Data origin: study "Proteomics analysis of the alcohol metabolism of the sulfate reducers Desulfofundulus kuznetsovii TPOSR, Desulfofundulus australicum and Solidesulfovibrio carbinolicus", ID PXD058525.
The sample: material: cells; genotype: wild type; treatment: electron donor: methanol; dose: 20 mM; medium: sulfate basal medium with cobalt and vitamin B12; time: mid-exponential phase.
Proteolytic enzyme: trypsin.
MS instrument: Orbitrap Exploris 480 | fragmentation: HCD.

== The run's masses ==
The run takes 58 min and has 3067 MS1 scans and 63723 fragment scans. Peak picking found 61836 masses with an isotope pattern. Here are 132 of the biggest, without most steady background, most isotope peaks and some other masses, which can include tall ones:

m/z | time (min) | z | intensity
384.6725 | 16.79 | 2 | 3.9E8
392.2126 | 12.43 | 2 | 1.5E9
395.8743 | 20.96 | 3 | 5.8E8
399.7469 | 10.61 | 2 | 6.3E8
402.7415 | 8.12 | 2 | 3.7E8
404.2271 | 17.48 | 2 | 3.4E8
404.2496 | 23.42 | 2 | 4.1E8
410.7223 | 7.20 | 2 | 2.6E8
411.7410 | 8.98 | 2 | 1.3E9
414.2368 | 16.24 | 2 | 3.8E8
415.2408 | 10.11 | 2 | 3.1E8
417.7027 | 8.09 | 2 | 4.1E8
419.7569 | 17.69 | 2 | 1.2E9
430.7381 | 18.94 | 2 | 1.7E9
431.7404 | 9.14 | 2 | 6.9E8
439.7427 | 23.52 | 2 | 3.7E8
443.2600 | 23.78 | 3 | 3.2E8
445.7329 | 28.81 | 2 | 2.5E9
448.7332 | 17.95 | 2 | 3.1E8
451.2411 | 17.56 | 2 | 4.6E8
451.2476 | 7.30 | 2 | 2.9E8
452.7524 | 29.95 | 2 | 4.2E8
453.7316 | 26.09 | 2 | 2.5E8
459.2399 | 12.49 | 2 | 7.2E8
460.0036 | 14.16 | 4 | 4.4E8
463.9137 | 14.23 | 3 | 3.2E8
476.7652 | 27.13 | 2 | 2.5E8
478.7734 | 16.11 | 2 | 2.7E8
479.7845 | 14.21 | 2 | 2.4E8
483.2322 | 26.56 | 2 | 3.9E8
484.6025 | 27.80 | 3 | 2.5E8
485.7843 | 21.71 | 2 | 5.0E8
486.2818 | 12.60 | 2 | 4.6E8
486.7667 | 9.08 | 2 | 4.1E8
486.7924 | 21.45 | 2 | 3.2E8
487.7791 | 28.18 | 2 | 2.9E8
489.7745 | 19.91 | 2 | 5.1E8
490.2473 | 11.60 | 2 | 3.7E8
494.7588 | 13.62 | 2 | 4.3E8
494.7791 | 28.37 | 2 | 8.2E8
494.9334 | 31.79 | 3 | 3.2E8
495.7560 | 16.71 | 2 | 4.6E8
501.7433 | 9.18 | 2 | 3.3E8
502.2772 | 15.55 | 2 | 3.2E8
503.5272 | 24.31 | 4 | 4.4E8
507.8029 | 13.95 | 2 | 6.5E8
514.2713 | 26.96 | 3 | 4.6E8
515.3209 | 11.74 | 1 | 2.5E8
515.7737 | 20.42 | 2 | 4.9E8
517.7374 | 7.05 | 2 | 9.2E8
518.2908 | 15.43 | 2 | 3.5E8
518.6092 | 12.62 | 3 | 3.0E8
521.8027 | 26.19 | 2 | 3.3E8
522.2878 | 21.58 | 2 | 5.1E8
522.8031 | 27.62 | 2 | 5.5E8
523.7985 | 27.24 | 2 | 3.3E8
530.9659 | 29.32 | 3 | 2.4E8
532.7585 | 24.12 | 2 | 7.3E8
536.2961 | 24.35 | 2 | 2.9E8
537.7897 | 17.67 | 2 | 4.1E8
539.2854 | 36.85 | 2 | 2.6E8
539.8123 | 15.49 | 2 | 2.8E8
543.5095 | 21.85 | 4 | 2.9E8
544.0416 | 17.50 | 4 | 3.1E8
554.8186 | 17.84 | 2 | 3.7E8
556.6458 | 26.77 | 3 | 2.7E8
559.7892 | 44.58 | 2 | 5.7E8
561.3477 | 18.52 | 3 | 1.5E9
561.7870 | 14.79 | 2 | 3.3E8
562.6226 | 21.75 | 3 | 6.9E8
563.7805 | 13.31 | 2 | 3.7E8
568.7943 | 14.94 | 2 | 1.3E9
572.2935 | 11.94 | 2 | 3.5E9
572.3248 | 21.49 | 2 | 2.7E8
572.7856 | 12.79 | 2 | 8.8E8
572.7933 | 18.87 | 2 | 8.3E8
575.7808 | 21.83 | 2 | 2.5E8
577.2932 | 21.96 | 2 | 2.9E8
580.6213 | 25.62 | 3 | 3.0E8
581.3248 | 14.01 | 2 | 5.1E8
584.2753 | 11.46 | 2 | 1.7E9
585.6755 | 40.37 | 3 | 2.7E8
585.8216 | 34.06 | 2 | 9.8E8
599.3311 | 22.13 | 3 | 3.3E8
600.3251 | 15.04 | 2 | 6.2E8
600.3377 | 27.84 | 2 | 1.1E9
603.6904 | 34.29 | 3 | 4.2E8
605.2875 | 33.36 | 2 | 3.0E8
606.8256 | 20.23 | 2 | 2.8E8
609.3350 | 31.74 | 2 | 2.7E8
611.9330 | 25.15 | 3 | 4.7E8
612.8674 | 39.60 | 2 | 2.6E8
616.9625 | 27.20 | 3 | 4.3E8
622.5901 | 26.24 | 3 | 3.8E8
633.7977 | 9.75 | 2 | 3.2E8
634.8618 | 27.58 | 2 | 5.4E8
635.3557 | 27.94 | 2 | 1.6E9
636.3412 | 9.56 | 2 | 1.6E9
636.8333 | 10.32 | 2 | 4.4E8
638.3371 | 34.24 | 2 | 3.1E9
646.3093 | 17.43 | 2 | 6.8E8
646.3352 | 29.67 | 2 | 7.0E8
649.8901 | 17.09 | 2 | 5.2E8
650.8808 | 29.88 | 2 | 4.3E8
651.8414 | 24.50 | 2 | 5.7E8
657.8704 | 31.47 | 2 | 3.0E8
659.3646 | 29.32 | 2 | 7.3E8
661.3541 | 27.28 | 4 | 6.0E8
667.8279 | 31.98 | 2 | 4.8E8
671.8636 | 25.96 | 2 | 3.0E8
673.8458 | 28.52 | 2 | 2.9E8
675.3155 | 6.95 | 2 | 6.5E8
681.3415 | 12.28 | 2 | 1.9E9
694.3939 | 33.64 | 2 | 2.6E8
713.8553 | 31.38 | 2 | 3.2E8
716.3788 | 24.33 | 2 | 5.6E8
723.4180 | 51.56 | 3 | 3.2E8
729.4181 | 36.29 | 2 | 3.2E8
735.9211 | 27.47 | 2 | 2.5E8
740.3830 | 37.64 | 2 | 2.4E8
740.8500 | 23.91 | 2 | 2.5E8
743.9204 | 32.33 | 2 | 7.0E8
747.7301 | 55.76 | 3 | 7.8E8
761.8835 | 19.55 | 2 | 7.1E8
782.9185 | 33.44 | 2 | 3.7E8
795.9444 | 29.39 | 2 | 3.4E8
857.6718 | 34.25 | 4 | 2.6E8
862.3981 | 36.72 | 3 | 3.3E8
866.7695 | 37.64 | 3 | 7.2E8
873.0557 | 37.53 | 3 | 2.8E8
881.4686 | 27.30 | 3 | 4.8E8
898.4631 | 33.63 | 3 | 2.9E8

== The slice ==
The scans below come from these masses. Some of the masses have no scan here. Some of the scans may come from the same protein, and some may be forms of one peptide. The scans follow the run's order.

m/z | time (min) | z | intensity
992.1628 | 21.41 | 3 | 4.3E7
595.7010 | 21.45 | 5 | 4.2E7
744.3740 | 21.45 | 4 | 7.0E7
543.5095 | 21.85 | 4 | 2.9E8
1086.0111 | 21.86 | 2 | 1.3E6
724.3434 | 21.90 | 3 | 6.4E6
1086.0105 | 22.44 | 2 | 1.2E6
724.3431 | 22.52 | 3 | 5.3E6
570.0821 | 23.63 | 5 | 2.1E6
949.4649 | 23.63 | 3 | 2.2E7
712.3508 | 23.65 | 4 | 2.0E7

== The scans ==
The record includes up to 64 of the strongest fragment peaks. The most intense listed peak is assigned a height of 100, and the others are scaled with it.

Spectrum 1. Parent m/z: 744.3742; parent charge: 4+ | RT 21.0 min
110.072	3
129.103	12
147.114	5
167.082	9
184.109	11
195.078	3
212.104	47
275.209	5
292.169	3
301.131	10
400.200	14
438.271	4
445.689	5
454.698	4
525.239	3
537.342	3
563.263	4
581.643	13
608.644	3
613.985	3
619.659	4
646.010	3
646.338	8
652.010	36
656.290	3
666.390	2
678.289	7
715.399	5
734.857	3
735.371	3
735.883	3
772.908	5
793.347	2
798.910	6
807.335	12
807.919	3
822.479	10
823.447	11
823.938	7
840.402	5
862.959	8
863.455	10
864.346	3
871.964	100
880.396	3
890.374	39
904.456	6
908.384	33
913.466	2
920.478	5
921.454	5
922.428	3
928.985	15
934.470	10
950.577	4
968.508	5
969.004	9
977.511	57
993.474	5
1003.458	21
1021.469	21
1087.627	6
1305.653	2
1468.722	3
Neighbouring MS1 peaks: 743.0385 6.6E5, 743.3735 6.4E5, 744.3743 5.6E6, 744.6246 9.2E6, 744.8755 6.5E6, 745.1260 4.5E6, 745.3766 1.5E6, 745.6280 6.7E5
Peak identities:
mz,ion
147.114,y1 +K
275.209,y2 +K
438.271,y3 +Y
537.342,y4 +V
666.390,y5 +E
822.479,y7 +GV
950.577,y8 +K
1087.627,y9 +H
715.399,y12^2+ +ENV
772.908,y13^2+ +D
871.964,y15^2+ +PT
581.643,y15^3+
928.985,y16^2+ +N
619.659,y16^3+
977.511,y17^2+ +P
652.010,y17^3+
301.131,b2 +YH
400.200,b3 +V
563.263,b4 +Y
678.289,b5 +D
807.335,b6 +E
908.384,b7 +T
454.698,b7^2+
1021.469,b8 +I
129.103,y1-18
862.959,y15-18^2+
863.455,y15-17^2+
920.478,y16-17^2+
968.508,y17-18^2+
969.004,y17-17^2+
890.374,b7-18
445.689,b7-18^2+
1003.458,b8-18
993.474,a8
184.109,int(PN-28)
212.104,int(PN)
292.169,int(YK)
656.290,int(PTDENV)
110.072,immonium H
First choice: YHVYDETIPNPTDENVHKGVEVYKK
Estimated probability: 0.99
Alternatives: none close

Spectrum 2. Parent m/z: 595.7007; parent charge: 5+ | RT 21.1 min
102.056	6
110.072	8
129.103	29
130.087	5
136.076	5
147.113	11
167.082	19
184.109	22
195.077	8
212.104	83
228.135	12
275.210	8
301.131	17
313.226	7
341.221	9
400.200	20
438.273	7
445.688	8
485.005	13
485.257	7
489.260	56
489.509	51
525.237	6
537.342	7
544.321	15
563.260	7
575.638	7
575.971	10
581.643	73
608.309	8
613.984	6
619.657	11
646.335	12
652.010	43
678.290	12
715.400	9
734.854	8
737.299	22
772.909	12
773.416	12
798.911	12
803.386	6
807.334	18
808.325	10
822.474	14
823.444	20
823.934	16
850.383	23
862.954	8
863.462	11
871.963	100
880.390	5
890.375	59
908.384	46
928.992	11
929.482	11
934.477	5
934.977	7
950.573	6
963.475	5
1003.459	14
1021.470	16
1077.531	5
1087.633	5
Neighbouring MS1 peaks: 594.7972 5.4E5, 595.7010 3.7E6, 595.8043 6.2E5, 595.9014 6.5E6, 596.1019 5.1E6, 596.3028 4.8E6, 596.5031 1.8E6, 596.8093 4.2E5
Same neutral mass as scan 1, in a different charge state and at about the same time. Shared peaks include scan 1's y9, y12^2+, y13^2+, y15^2+, y15^3+, y16^2+, y16^3+ and y17^3+.
Peak identities:
mz,ion
147.113,y1 +K
275.210,y2 +K
438.273,y3 +Y
537.342,y4 +V
822.474,y7 +GVE
950.573,y8 +K
1087.633,y9 +H
544.321,y9^2+
715.400,y12^2+ +ENV
772.909,y13^2+ +D
823.444,y14^2+ +T
871.963,y15^2+ +P
581.643,y15^3+
928.992,y16^2+ +N
619.657,y16^3+
652.010,y17^3+ +P
301.131,b2 +YH
400.200,b3 +V
563.260,b4 +Y
678.290,b5 +D
807.334,b6 +E
908.384,b7 +T
1021.470,b8 +I
129.103,y1-18
130.087,y1-17
862.954,y15-18^2+
890.375,b7-18
445.688,b7-18^2+
1003.459,b8-18
880.390,a7
184.109,int(PN-28)
212.104,int(PN)
525.237,int(PNPTD)
102.056,immonium E
110.072,immonium H
136.076,immonium Y
773.416,y13^2+ isotope
863.462,y15-18^2+ isotope
First choice: YHVYDETIPNPTDENVHKGVEVYKK
Estimated probability: 0.99
Alternatives: none close

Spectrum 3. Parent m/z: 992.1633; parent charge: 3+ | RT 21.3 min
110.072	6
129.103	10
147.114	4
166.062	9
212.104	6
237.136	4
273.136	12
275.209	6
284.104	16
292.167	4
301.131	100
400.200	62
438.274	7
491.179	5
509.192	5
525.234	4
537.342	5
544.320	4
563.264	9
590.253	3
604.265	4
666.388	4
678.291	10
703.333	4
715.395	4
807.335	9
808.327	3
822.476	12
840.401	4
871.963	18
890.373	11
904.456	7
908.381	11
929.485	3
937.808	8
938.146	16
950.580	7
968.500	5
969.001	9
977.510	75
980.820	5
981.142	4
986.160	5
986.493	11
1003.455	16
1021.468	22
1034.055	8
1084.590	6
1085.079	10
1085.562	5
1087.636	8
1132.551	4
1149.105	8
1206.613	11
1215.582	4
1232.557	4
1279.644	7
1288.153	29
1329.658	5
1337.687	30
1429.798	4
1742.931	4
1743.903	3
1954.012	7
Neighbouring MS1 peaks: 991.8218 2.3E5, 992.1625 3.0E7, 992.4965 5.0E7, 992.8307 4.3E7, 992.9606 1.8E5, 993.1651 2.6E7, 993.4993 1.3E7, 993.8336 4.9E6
The same neutral mass as scan 1, at another charge and at about the same time. Recurring here: that scan's y4, y5, y7, y8, y9, y12^2+, y15^2+ and y17^2+.
Peak identities:
mz,ion
147.114,y1 +K
275.209,y2 +K
438.274,y3 +Y
537.342,y4 +V
666.388,y5 +E
822.476,y7 +GV
950.580,y8 +K
1087.636,y9 +H
544.320,y9^2+
1429.798,y12 +ENV
715.395,y12^2+
1742.931,y15 +PTD
871.963,y15^2+
1954.012,y17 +PN
977.510,y17^2+
1034.055,y18^2+ +I
1149.105,y20^2+ +ET
1206.613,y21^2+ +D
1288.153,y22^2+ +Y
1337.687,y23^2+ +V
937.808,y24^3+ +H
301.131,b2 +YH
400.200,b3 +V
563.264,b4 +Y
678.291,b5 +D
807.335,b6 +E
908.381,b7 +T
1021.468,b8 +I
1232.557,b10 +PN
129.103,y1-18
968.500,y17-18^2+
969.001,y17-17^2+
1279.644,y22-17^2+
890.373,b7-18
1003.455,b8-18
273.136,a2
986.160,precursor-18^3+
986.493,precursor-17^3+
212.104,int(PN)
237.136,int(HV)
292.167,int(YK)
509.192,int(YDET)
525.234,int(PNPTD)
110.072,immonium H
938.146,y24^3+ isotope
First choice: YHVYDETIPNPTDENVHKGVEVYKK
Estimated probability: 0.99
Alternatives: none close

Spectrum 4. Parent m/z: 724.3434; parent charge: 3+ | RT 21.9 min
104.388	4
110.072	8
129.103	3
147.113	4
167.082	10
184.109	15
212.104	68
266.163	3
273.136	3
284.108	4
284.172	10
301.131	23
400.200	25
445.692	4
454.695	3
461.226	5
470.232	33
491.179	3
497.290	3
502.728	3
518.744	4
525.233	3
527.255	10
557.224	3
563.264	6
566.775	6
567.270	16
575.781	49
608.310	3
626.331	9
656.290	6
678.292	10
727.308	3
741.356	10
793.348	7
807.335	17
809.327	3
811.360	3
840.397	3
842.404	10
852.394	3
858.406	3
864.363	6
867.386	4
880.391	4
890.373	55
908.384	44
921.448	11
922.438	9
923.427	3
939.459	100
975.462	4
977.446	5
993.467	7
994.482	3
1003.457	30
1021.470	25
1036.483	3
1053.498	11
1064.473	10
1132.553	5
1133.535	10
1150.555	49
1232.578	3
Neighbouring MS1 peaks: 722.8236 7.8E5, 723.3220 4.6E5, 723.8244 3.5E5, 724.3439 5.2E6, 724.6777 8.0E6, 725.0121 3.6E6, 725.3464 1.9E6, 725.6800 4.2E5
Compared with scan 2, this peptide measures about 803.46 Da lighter. Shared peaks include scan 2's b2, b3, b4, b5, b6, b7, b8 and y1. Shifted by that mass, divided by the ion's charge: scan 2's y9 to 284.172 (y2 here), y15^2+ to 470.232 (y8^2+ here), y16^2+ to 527.255 (y9^2+ here).
Peak identities:
mz,ion
147.113,y1 +K
284.172,y2 +H
497.290,y4 +NV
626.331,y5 +E
741.356,y6 +D
842.404,y7 +T
939.459,y8 +P
470.232,y8^2+
1053.498,y9 +N
527.255,y9^2+
1150.555,y10 +P
575.781,y10^2+
301.131,b2 +YH
400.200,b3 +V
563.264,b4 +Y
678.292,b5 +D
807.335,b6 +E
908.384,b7 +T
454.695,b7^2+
1021.470,b8 +I
129.103,y1-18
266.163,y2-18
921.448,y8-18
922.438,y8-17
461.226,y8-18^2+
1036.483,y9-17
518.744,y9-17^2+
1132.553,y10-18
1133.535,y10-17
566.775,y10-18^2+
567.270,y10-17^2+
890.373,b7-18
445.692,b7-18^2+
1003.457,b8-18
273.136,a2
880.391,a7
993.467,a8
184.109,int(PN-28)
212.104,int(PN)
525.233,int(PNPTD)
557.224,int(PTDEN)
656.290,int(PTDENV)
110.072,immonium H
First choice: YHVYDETIPNPTDENVHK
Estimated probability: 0.99
Alternatives: none close

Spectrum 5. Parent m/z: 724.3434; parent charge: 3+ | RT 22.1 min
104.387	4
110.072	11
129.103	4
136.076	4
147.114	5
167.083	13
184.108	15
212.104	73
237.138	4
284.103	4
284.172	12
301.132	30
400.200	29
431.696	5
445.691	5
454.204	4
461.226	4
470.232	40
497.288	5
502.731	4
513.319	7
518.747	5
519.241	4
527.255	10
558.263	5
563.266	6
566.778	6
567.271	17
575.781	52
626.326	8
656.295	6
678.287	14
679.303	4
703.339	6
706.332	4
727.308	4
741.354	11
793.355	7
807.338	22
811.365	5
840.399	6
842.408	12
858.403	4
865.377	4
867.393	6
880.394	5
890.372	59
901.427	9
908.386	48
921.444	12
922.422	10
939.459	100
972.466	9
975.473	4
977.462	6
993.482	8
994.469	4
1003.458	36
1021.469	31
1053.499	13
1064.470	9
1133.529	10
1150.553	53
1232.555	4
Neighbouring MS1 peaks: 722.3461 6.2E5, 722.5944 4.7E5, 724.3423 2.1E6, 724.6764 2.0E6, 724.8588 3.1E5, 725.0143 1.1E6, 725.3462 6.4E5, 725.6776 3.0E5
Same precursor as scan 4 and at about the same time. The peaks in common include that scan's y6, y7, y8, y8^2+, y9, y9^2+, y10 and y10^2+.
Peak identities:
mz,ion
147.114,y1 +K
284.172,y2 +H
497.288,y4 +NV
626.326,y5 +E
741.354,y6 +D
842.408,y7 +T
939.459,y8 +P
470.232,y8^2+
1053.499,y9 +N
527.255,y9^2+
1150.553,y10 +P
575.781,y10^2+
301.132,b2 +YH
400.200,b3 +V
563.266,b4 +Y
678.287,b5 +D
807.338,b6 +E
908.386,b7 +T
1021.469,b8 +I
1232.555,b10 +PN
129.103,y1-18
921.444,y8-18
922.422,y8-17
461.226,y8-18^2+
518.747,y9-17^2+
1133.529,y10-17
566.778,y10-18^2+
567.271,y10-17^2+
890.372,b7-18
445.691,b7-18^2+
1003.458,b8-18
880.394,a7
184.108,int(PN-28)
212.104,int(PN)
237.138,int(HV)
656.295,int(PTDENV)
110.072,immonium H
136.076,immonium Y
First choice: YHVYDETIPNPTDENVHK
Estimated probability: 0.99
Alternatives: none close

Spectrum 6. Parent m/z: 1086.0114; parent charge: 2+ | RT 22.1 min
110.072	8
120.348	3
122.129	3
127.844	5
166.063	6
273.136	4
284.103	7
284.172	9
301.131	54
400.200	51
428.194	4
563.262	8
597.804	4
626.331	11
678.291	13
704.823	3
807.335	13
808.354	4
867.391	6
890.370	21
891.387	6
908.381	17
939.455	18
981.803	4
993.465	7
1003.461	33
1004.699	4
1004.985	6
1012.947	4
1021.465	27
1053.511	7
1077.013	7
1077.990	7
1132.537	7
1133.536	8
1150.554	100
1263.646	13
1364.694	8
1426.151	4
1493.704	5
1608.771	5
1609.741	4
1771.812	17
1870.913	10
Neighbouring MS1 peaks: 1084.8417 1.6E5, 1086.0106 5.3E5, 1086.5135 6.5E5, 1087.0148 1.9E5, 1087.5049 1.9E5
The same neutral mass as scan 4, at another charge and at about the same time. Shared peaks include that scan's b6, b7, b8, y2, y5, y8, y9 and y10.
Peak identities:
mz,ion
284.172,y2 +HK
626.331,y5 +ENV
939.455,y8 +PTD
1053.511,y9 +N
1150.554,y10 +P
1263.646,y11 +I
1364.694,y12 +T
1493.704,y13 +E
1608.771,y14 +D
1771.812,y15 +Y
1870.913,y16 +V
301.131,b2 +YH
400.200,b3 +V
563.262,b4 +Y
678.291,b5 +D
807.335,b6 +E
908.381,b7 +T
1021.465,b8 +I
1012.947,b17^2+
1132.537,y10-18
1133.536,y10-17
890.370,b7-18
1003.461,b8-18
273.136,a2
1077.013,precursor-18^2+
110.072,immonium H
First choice: YHVYDETIPNPTDENVHK
Estimated probability: 0.99
Alternatives: none close

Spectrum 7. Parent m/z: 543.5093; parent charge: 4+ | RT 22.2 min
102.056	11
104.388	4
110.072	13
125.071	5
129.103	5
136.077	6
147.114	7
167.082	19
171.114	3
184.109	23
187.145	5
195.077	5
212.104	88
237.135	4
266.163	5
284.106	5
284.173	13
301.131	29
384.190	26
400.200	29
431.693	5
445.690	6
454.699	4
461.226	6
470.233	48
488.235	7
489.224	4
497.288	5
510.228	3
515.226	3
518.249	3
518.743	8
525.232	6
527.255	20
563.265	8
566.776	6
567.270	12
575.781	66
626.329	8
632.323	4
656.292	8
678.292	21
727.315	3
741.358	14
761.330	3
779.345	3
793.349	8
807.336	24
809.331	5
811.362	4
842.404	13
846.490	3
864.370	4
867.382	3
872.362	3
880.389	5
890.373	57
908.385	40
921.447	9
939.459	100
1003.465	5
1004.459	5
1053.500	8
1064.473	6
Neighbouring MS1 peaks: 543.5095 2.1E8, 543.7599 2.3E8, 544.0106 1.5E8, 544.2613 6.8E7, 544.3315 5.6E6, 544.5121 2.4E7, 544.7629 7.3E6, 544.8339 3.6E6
Same neutral mass as scan 6, in a different charge state and at about the same time. Recurring here: that scan's b4, b5, b6, b7, y2, y5, y8 and y9.
Peak identities:
mz,ion
147.114,y1 +K
284.173,y2 +H
497.288,y4 +NV
626.329,y5 +E
741.358,y6 +D
842.404,y7 +T
939.459,y8 +P
470.233,y8^2+
1053.500,y9 +N
527.255,y9^2+
575.781,y10^2+ +P
384.190,y10^3+
632.323,y11^2+ +I
301.131,b2 +YH
400.200,b3 +V
563.265,b4 +Y
678.292,b5 +D
807.336,b6 +E
908.385,b7 +T
454.699,b7^2+
129.103,y1-18
266.163,y2-18
921.447,y8-18
461.226,y8-18^2+
518.249,y9-18^2+
518.743,y9-17^2+
566.776,y10-18^2+
567.270,y10-17^2+
890.373,b7-18
445.690,b7-18^2+
1003.465,b8-18
779.345,a6
880.389,a7
184.109,int(PN-28)
212.104,int(PN)
237.135,int(HV)
515.226,int(HVYD)
525.232,int(PNPTD)
656.292,int(PTDENV)
102.056,immonium E
110.072,immonium H
136.077,immonium Y
1004.459,b8-18 isotope
First choice: YHVYDETIPNPTDENVHK
Estimated probability: 0.99
Alternatives: none close

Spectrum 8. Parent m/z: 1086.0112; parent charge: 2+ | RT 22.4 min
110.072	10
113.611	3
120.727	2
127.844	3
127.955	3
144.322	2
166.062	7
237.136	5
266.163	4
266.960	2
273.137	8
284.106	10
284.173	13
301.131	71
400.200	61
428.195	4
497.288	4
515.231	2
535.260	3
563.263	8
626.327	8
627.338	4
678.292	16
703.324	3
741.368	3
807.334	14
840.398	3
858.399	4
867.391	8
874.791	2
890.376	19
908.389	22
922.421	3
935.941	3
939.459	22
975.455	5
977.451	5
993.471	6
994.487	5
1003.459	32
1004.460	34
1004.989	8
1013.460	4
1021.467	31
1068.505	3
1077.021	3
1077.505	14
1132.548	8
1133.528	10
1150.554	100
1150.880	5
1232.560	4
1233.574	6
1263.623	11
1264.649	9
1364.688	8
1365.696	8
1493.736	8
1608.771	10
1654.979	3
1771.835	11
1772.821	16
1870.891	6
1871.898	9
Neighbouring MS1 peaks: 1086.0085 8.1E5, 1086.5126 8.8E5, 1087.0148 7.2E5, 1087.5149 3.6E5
The same neutral mass as scan 7, at another charge and at about the same time. Shared peaks include scan 7's b5, b6, b7, y2, y4, y5, y6 and y8.
Peak identities:
mz,ion
284.173,y2 +HK
497.288,y4 +NV
626.327,y5 +E
741.368,y6 +D
939.459,y8 +PT
1150.554,y10 +PN
1263.623,y11 +I
1364.688,y12 +T
1493.736,y13 +E
1608.771,y14 +D
1771.835,y15 +Y
1870.891,y16 +V
935.941,y16^2+
301.131,b2 +YH
400.200,b3 +V
563.263,b4 +Y
678.292,b5 +D
807.334,b6 +E
908.389,b7 +T
1021.467,b8 +I
1232.560,b10 +PN
266.163,y2-18
922.421,y8-17
1132.548,y10-18
1133.528,y10-17
890.376,b7-18
1003.459,b8-18
273.137,a2
993.471,a8
1077.021,precursor-18^2+
1077.505,precursor-17^2+
237.136,int(HV)
515.231,int(HVYD)
110.072,immonium H
1004.460,b8-18 isotope
1233.574,b10 isotope
1365.696,y12 isotope
1871.898,y16 isotope
First choice: YHVYDETIPNPTDENVHK
Estimated probability: 0.99
Alternatives: none close

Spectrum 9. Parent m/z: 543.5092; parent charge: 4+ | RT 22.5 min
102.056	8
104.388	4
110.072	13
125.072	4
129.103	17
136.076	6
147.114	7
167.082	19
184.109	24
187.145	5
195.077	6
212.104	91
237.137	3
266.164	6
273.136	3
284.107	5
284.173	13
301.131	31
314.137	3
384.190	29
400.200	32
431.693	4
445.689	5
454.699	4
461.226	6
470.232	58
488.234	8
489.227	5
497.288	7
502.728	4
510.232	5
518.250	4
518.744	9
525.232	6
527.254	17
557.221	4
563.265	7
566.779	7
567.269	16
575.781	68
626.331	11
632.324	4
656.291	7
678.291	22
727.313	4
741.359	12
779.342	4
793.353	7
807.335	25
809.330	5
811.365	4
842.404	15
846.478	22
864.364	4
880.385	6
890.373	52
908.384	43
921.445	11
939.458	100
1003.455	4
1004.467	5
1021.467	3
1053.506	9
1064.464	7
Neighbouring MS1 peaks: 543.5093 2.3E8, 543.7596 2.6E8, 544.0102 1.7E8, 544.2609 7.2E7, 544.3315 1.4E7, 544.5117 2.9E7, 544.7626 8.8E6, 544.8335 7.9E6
The same neutral mass as scan 8, at another charge and at about the same time. The peaks in common include that scan's b6, b7, b8, y2, y4, y5, y6 and y8.
Peak identities:
mz,ion
147.114,y1 +K
284.173,y2 +H
497.288,y4 +NV
626.331,y5 +E
741.359,y6 +D
842.404,y7 +T
939.458,y8 +P
470.232,y8^2+
1053.506,y9 +N
527.254,y9^2+
575.781,y10^2+ +P
384.190,y10^3+
632.324,y11^2+ +I
301.131,b2 +YH
400.200,b3 +V
563.265,b4 +Y
678.291,b5 +D
807.335,b6 +E
908.384,b7 +T
454.699,b7^2+
1021.467,b8 +I
129.103,y1-18
266.164,y2-18
921.445,y8-18
461.226,y8-18^2+
518.250,y9-18^2+
518.744,y9-17^2+
566.779,y10-18^2+
567.269,y10-17^2+
890.373,b7-18
445.689,b7-18^2+
1003.455,b8-18
273.136,a2
779.342,a6
880.385,a7
184.109,int(PN-28)
212.104,int(PN)
237.137,int(HV)
314.137,int(PTD)
525.232,int(PNPTD)
557.221,int(PTDEN)
656.291,int(PTDENV)
102.056,immonium E
110.072,immonium H
136.076,immonium Y
1004.467,b8-18 isotope
First choice: YHVYDETIPNPTDENVHK
Estimated probability: 0.99
Alternatives: none close

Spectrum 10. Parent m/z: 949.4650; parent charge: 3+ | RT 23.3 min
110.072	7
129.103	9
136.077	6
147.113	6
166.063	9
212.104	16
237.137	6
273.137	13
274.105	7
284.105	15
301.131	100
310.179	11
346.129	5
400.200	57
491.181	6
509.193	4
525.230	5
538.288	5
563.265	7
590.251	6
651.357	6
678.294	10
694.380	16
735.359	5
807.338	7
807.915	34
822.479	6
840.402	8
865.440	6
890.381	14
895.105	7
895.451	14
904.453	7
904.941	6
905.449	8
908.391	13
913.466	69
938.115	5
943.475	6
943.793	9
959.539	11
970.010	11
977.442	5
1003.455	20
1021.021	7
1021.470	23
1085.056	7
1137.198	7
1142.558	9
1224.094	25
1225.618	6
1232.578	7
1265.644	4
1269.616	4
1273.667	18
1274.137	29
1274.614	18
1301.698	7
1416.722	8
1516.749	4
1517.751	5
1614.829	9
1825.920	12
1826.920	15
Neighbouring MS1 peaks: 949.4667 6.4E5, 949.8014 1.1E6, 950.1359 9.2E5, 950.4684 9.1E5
Against scan 2, this peptide measures about 128.09 Da lighter. The peaks in common include scan 2's b2, b3, b4, b5, b6, b7, b8 and y1. Moved by the same mass, divided by the ion's charge: scan 2's y3 to 310.179 (y2 here), y7 to 694.380 (y6 here), y8 to 822.479 (y7 here), y9 to 959.539 (y8 here), y12^2+ to 651.357 (y11^2+ here).
Peak identities:
mz,ion
147.113,y1 +K
310.179,y2 +Y
538.288,y4 +EV
694.380,y6 +GV
822.479,y7 +K
959.539,y8 +H
1301.698,y11 +ENV
651.357,y11^2+
1416.722,y12 +D
1517.751,y13 +T
1614.829,y14 +P
807.915,y14^2+
1825.920,y16 +PN
913.466,y16^2+
970.010,y17^2+ +I
1085.056,y19^2+ +ET
1142.558,y20^2+ +D
1224.094,y21^2+ +Y
301.131,b2 +YH
400.200,b3 +V
563.265,b4 +Y
678.294,b5 +D
807.338,b6 +E
908.391,b7 +T
1021.470,b8 +I
1232.578,b10 +PN
129.103,y1-18
904.453,y16-18^2+
904.941,y16-17^2+
890.381,b7-18
1003.455,b8-18
273.137,a2
943.475,precursor-18^3+
943.793,precursor-17^3+
212.104,int(PN)
237.137,int(HV)
346.129,int(DET)
509.193,int(YDET)
110.072,immonium H
136.077,immonium Y
905.449,y16-17^2+ isotope
1826.920,y16 isotope
First choice: YHVYDETIPNPTDENVHKGVEVYK
Estimated probability: 0.99
Alternatives: none close

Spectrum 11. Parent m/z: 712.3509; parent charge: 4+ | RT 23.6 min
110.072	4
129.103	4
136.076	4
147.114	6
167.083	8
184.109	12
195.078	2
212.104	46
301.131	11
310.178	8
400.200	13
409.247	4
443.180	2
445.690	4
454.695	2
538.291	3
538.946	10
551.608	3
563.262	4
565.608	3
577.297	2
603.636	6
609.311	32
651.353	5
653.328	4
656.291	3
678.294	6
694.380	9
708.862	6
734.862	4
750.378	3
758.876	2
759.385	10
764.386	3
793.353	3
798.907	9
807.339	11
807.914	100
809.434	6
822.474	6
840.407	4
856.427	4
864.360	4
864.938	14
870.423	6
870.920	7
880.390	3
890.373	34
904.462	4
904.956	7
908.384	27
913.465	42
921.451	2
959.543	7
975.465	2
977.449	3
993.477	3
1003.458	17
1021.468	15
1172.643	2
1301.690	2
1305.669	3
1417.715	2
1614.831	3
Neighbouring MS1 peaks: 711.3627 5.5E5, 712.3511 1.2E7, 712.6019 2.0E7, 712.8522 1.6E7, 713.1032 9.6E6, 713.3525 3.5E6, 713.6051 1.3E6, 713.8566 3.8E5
The same neutral mass as scan 10, at another charge and at about the same time. Shared peaks include that scan's y6, y7, y8, y11, y11^2+, y14, y14^2+ and y16^2+.
Peak identities:
mz,ion
147.114,y1 +K
310.178,y2 +Y
409.247,y3 +V
538.291,y4 +E
694.380,y6 +GV
822.474,y7 +K
959.543,y8 +H
1172.643,y10 +NV
1301.690,y11 +E
651.353,y11^2+
708.862,y12^2+ +D
759.385,y13^2+ +T
1614.831,y14 +P
807.914,y14^2+
538.946,y14^3+
864.938,y15^2+ +N
913.465,y16^2+ +P
609.311,y16^3+
301.131,b2 +YH
400.200,b3 +V
563.262,b4 +Y
678.294,b5 +D
807.339,b6 +E
908.384,b7 +T
454.695,b7^2+
1021.468,b8 +I
129.103,y1-18
750.378,y13-18^2+
798.907,y14-18^2+
856.427,y15-17^2+
904.462,y16-18^2+
904.956,y16-17^2+
890.373,b7-18
445.690,b7-18^2+
1003.458,b8-18
880.390,a7
993.477,a8
184.109,int(PN-28)
212.104,int(PN)
443.180,int(PTDE)
656.291,int(PTDENV)
110.072,immonium H
136.076,immonium Y
First choice: YHVYDETIPNPTDENVHKGVEVYK
Estimated probability: 0.99
Alternatives: none close

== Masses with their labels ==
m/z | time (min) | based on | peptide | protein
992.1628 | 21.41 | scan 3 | YHVYDETIPNPTDENVHKGVEVYKK | L-threonine dehydrogenase (A0A4P6HFU0)
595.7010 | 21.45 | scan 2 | YHVYDETIPNPTDENVHKGVEVYKK | L-threonine dehydrogenase (A0A4P6HFU0)
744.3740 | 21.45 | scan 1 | YHVYDETIPNPTDENVHKGVEVYKK | L-threonine dehydrogenase (A0A4P6HFU0)
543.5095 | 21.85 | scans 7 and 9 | YHVYDETIPNPTDENVHK | L-threonine dehydrogenase (A0A4P6HFU0)
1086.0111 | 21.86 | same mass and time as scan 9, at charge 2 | YHVYDETIPNPTDENVHK | L-threonine dehydrogenase (A0A4P6HFU0)
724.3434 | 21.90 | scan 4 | YHVYDETIPNPTDENVHK | L-threonine dehydrogenase (A0A4P6HFU0)
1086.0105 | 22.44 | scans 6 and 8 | YHVYDETIPNPTDENVHK | L-threonine dehydrogenase (A0A4P6HFU0)
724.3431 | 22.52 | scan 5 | YHVYDETIPNPTDENVHK | L-threonine dehydrogenase (A0A4P6HFU0)
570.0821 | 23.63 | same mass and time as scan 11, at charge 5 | YHVYDETIPNPTDENVHKGVEVYK | L-threonine dehydrogenase (A0A4P6HFU0)
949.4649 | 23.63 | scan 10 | YHVYDETIPNPTDENVHKGVEVYK | L-threonine dehydrogenase (A0A4P6HFU0)
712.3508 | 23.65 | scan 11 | YHVYDETIPNPTDENVHKGVEVYK | L-threonine dehydrogenase (A0A4P6HFU0)

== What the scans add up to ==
- Scans 1, 2, 3, 4, 5, 6, 7, 8, 9, 10 and 11: 3 peptides of L-threonine dehydrogenase (C3Y92_00550, A0A4P6HFU0, Solidesulfovibrio carbinolicus). These scans cover residues 66-90 of its 393 residues.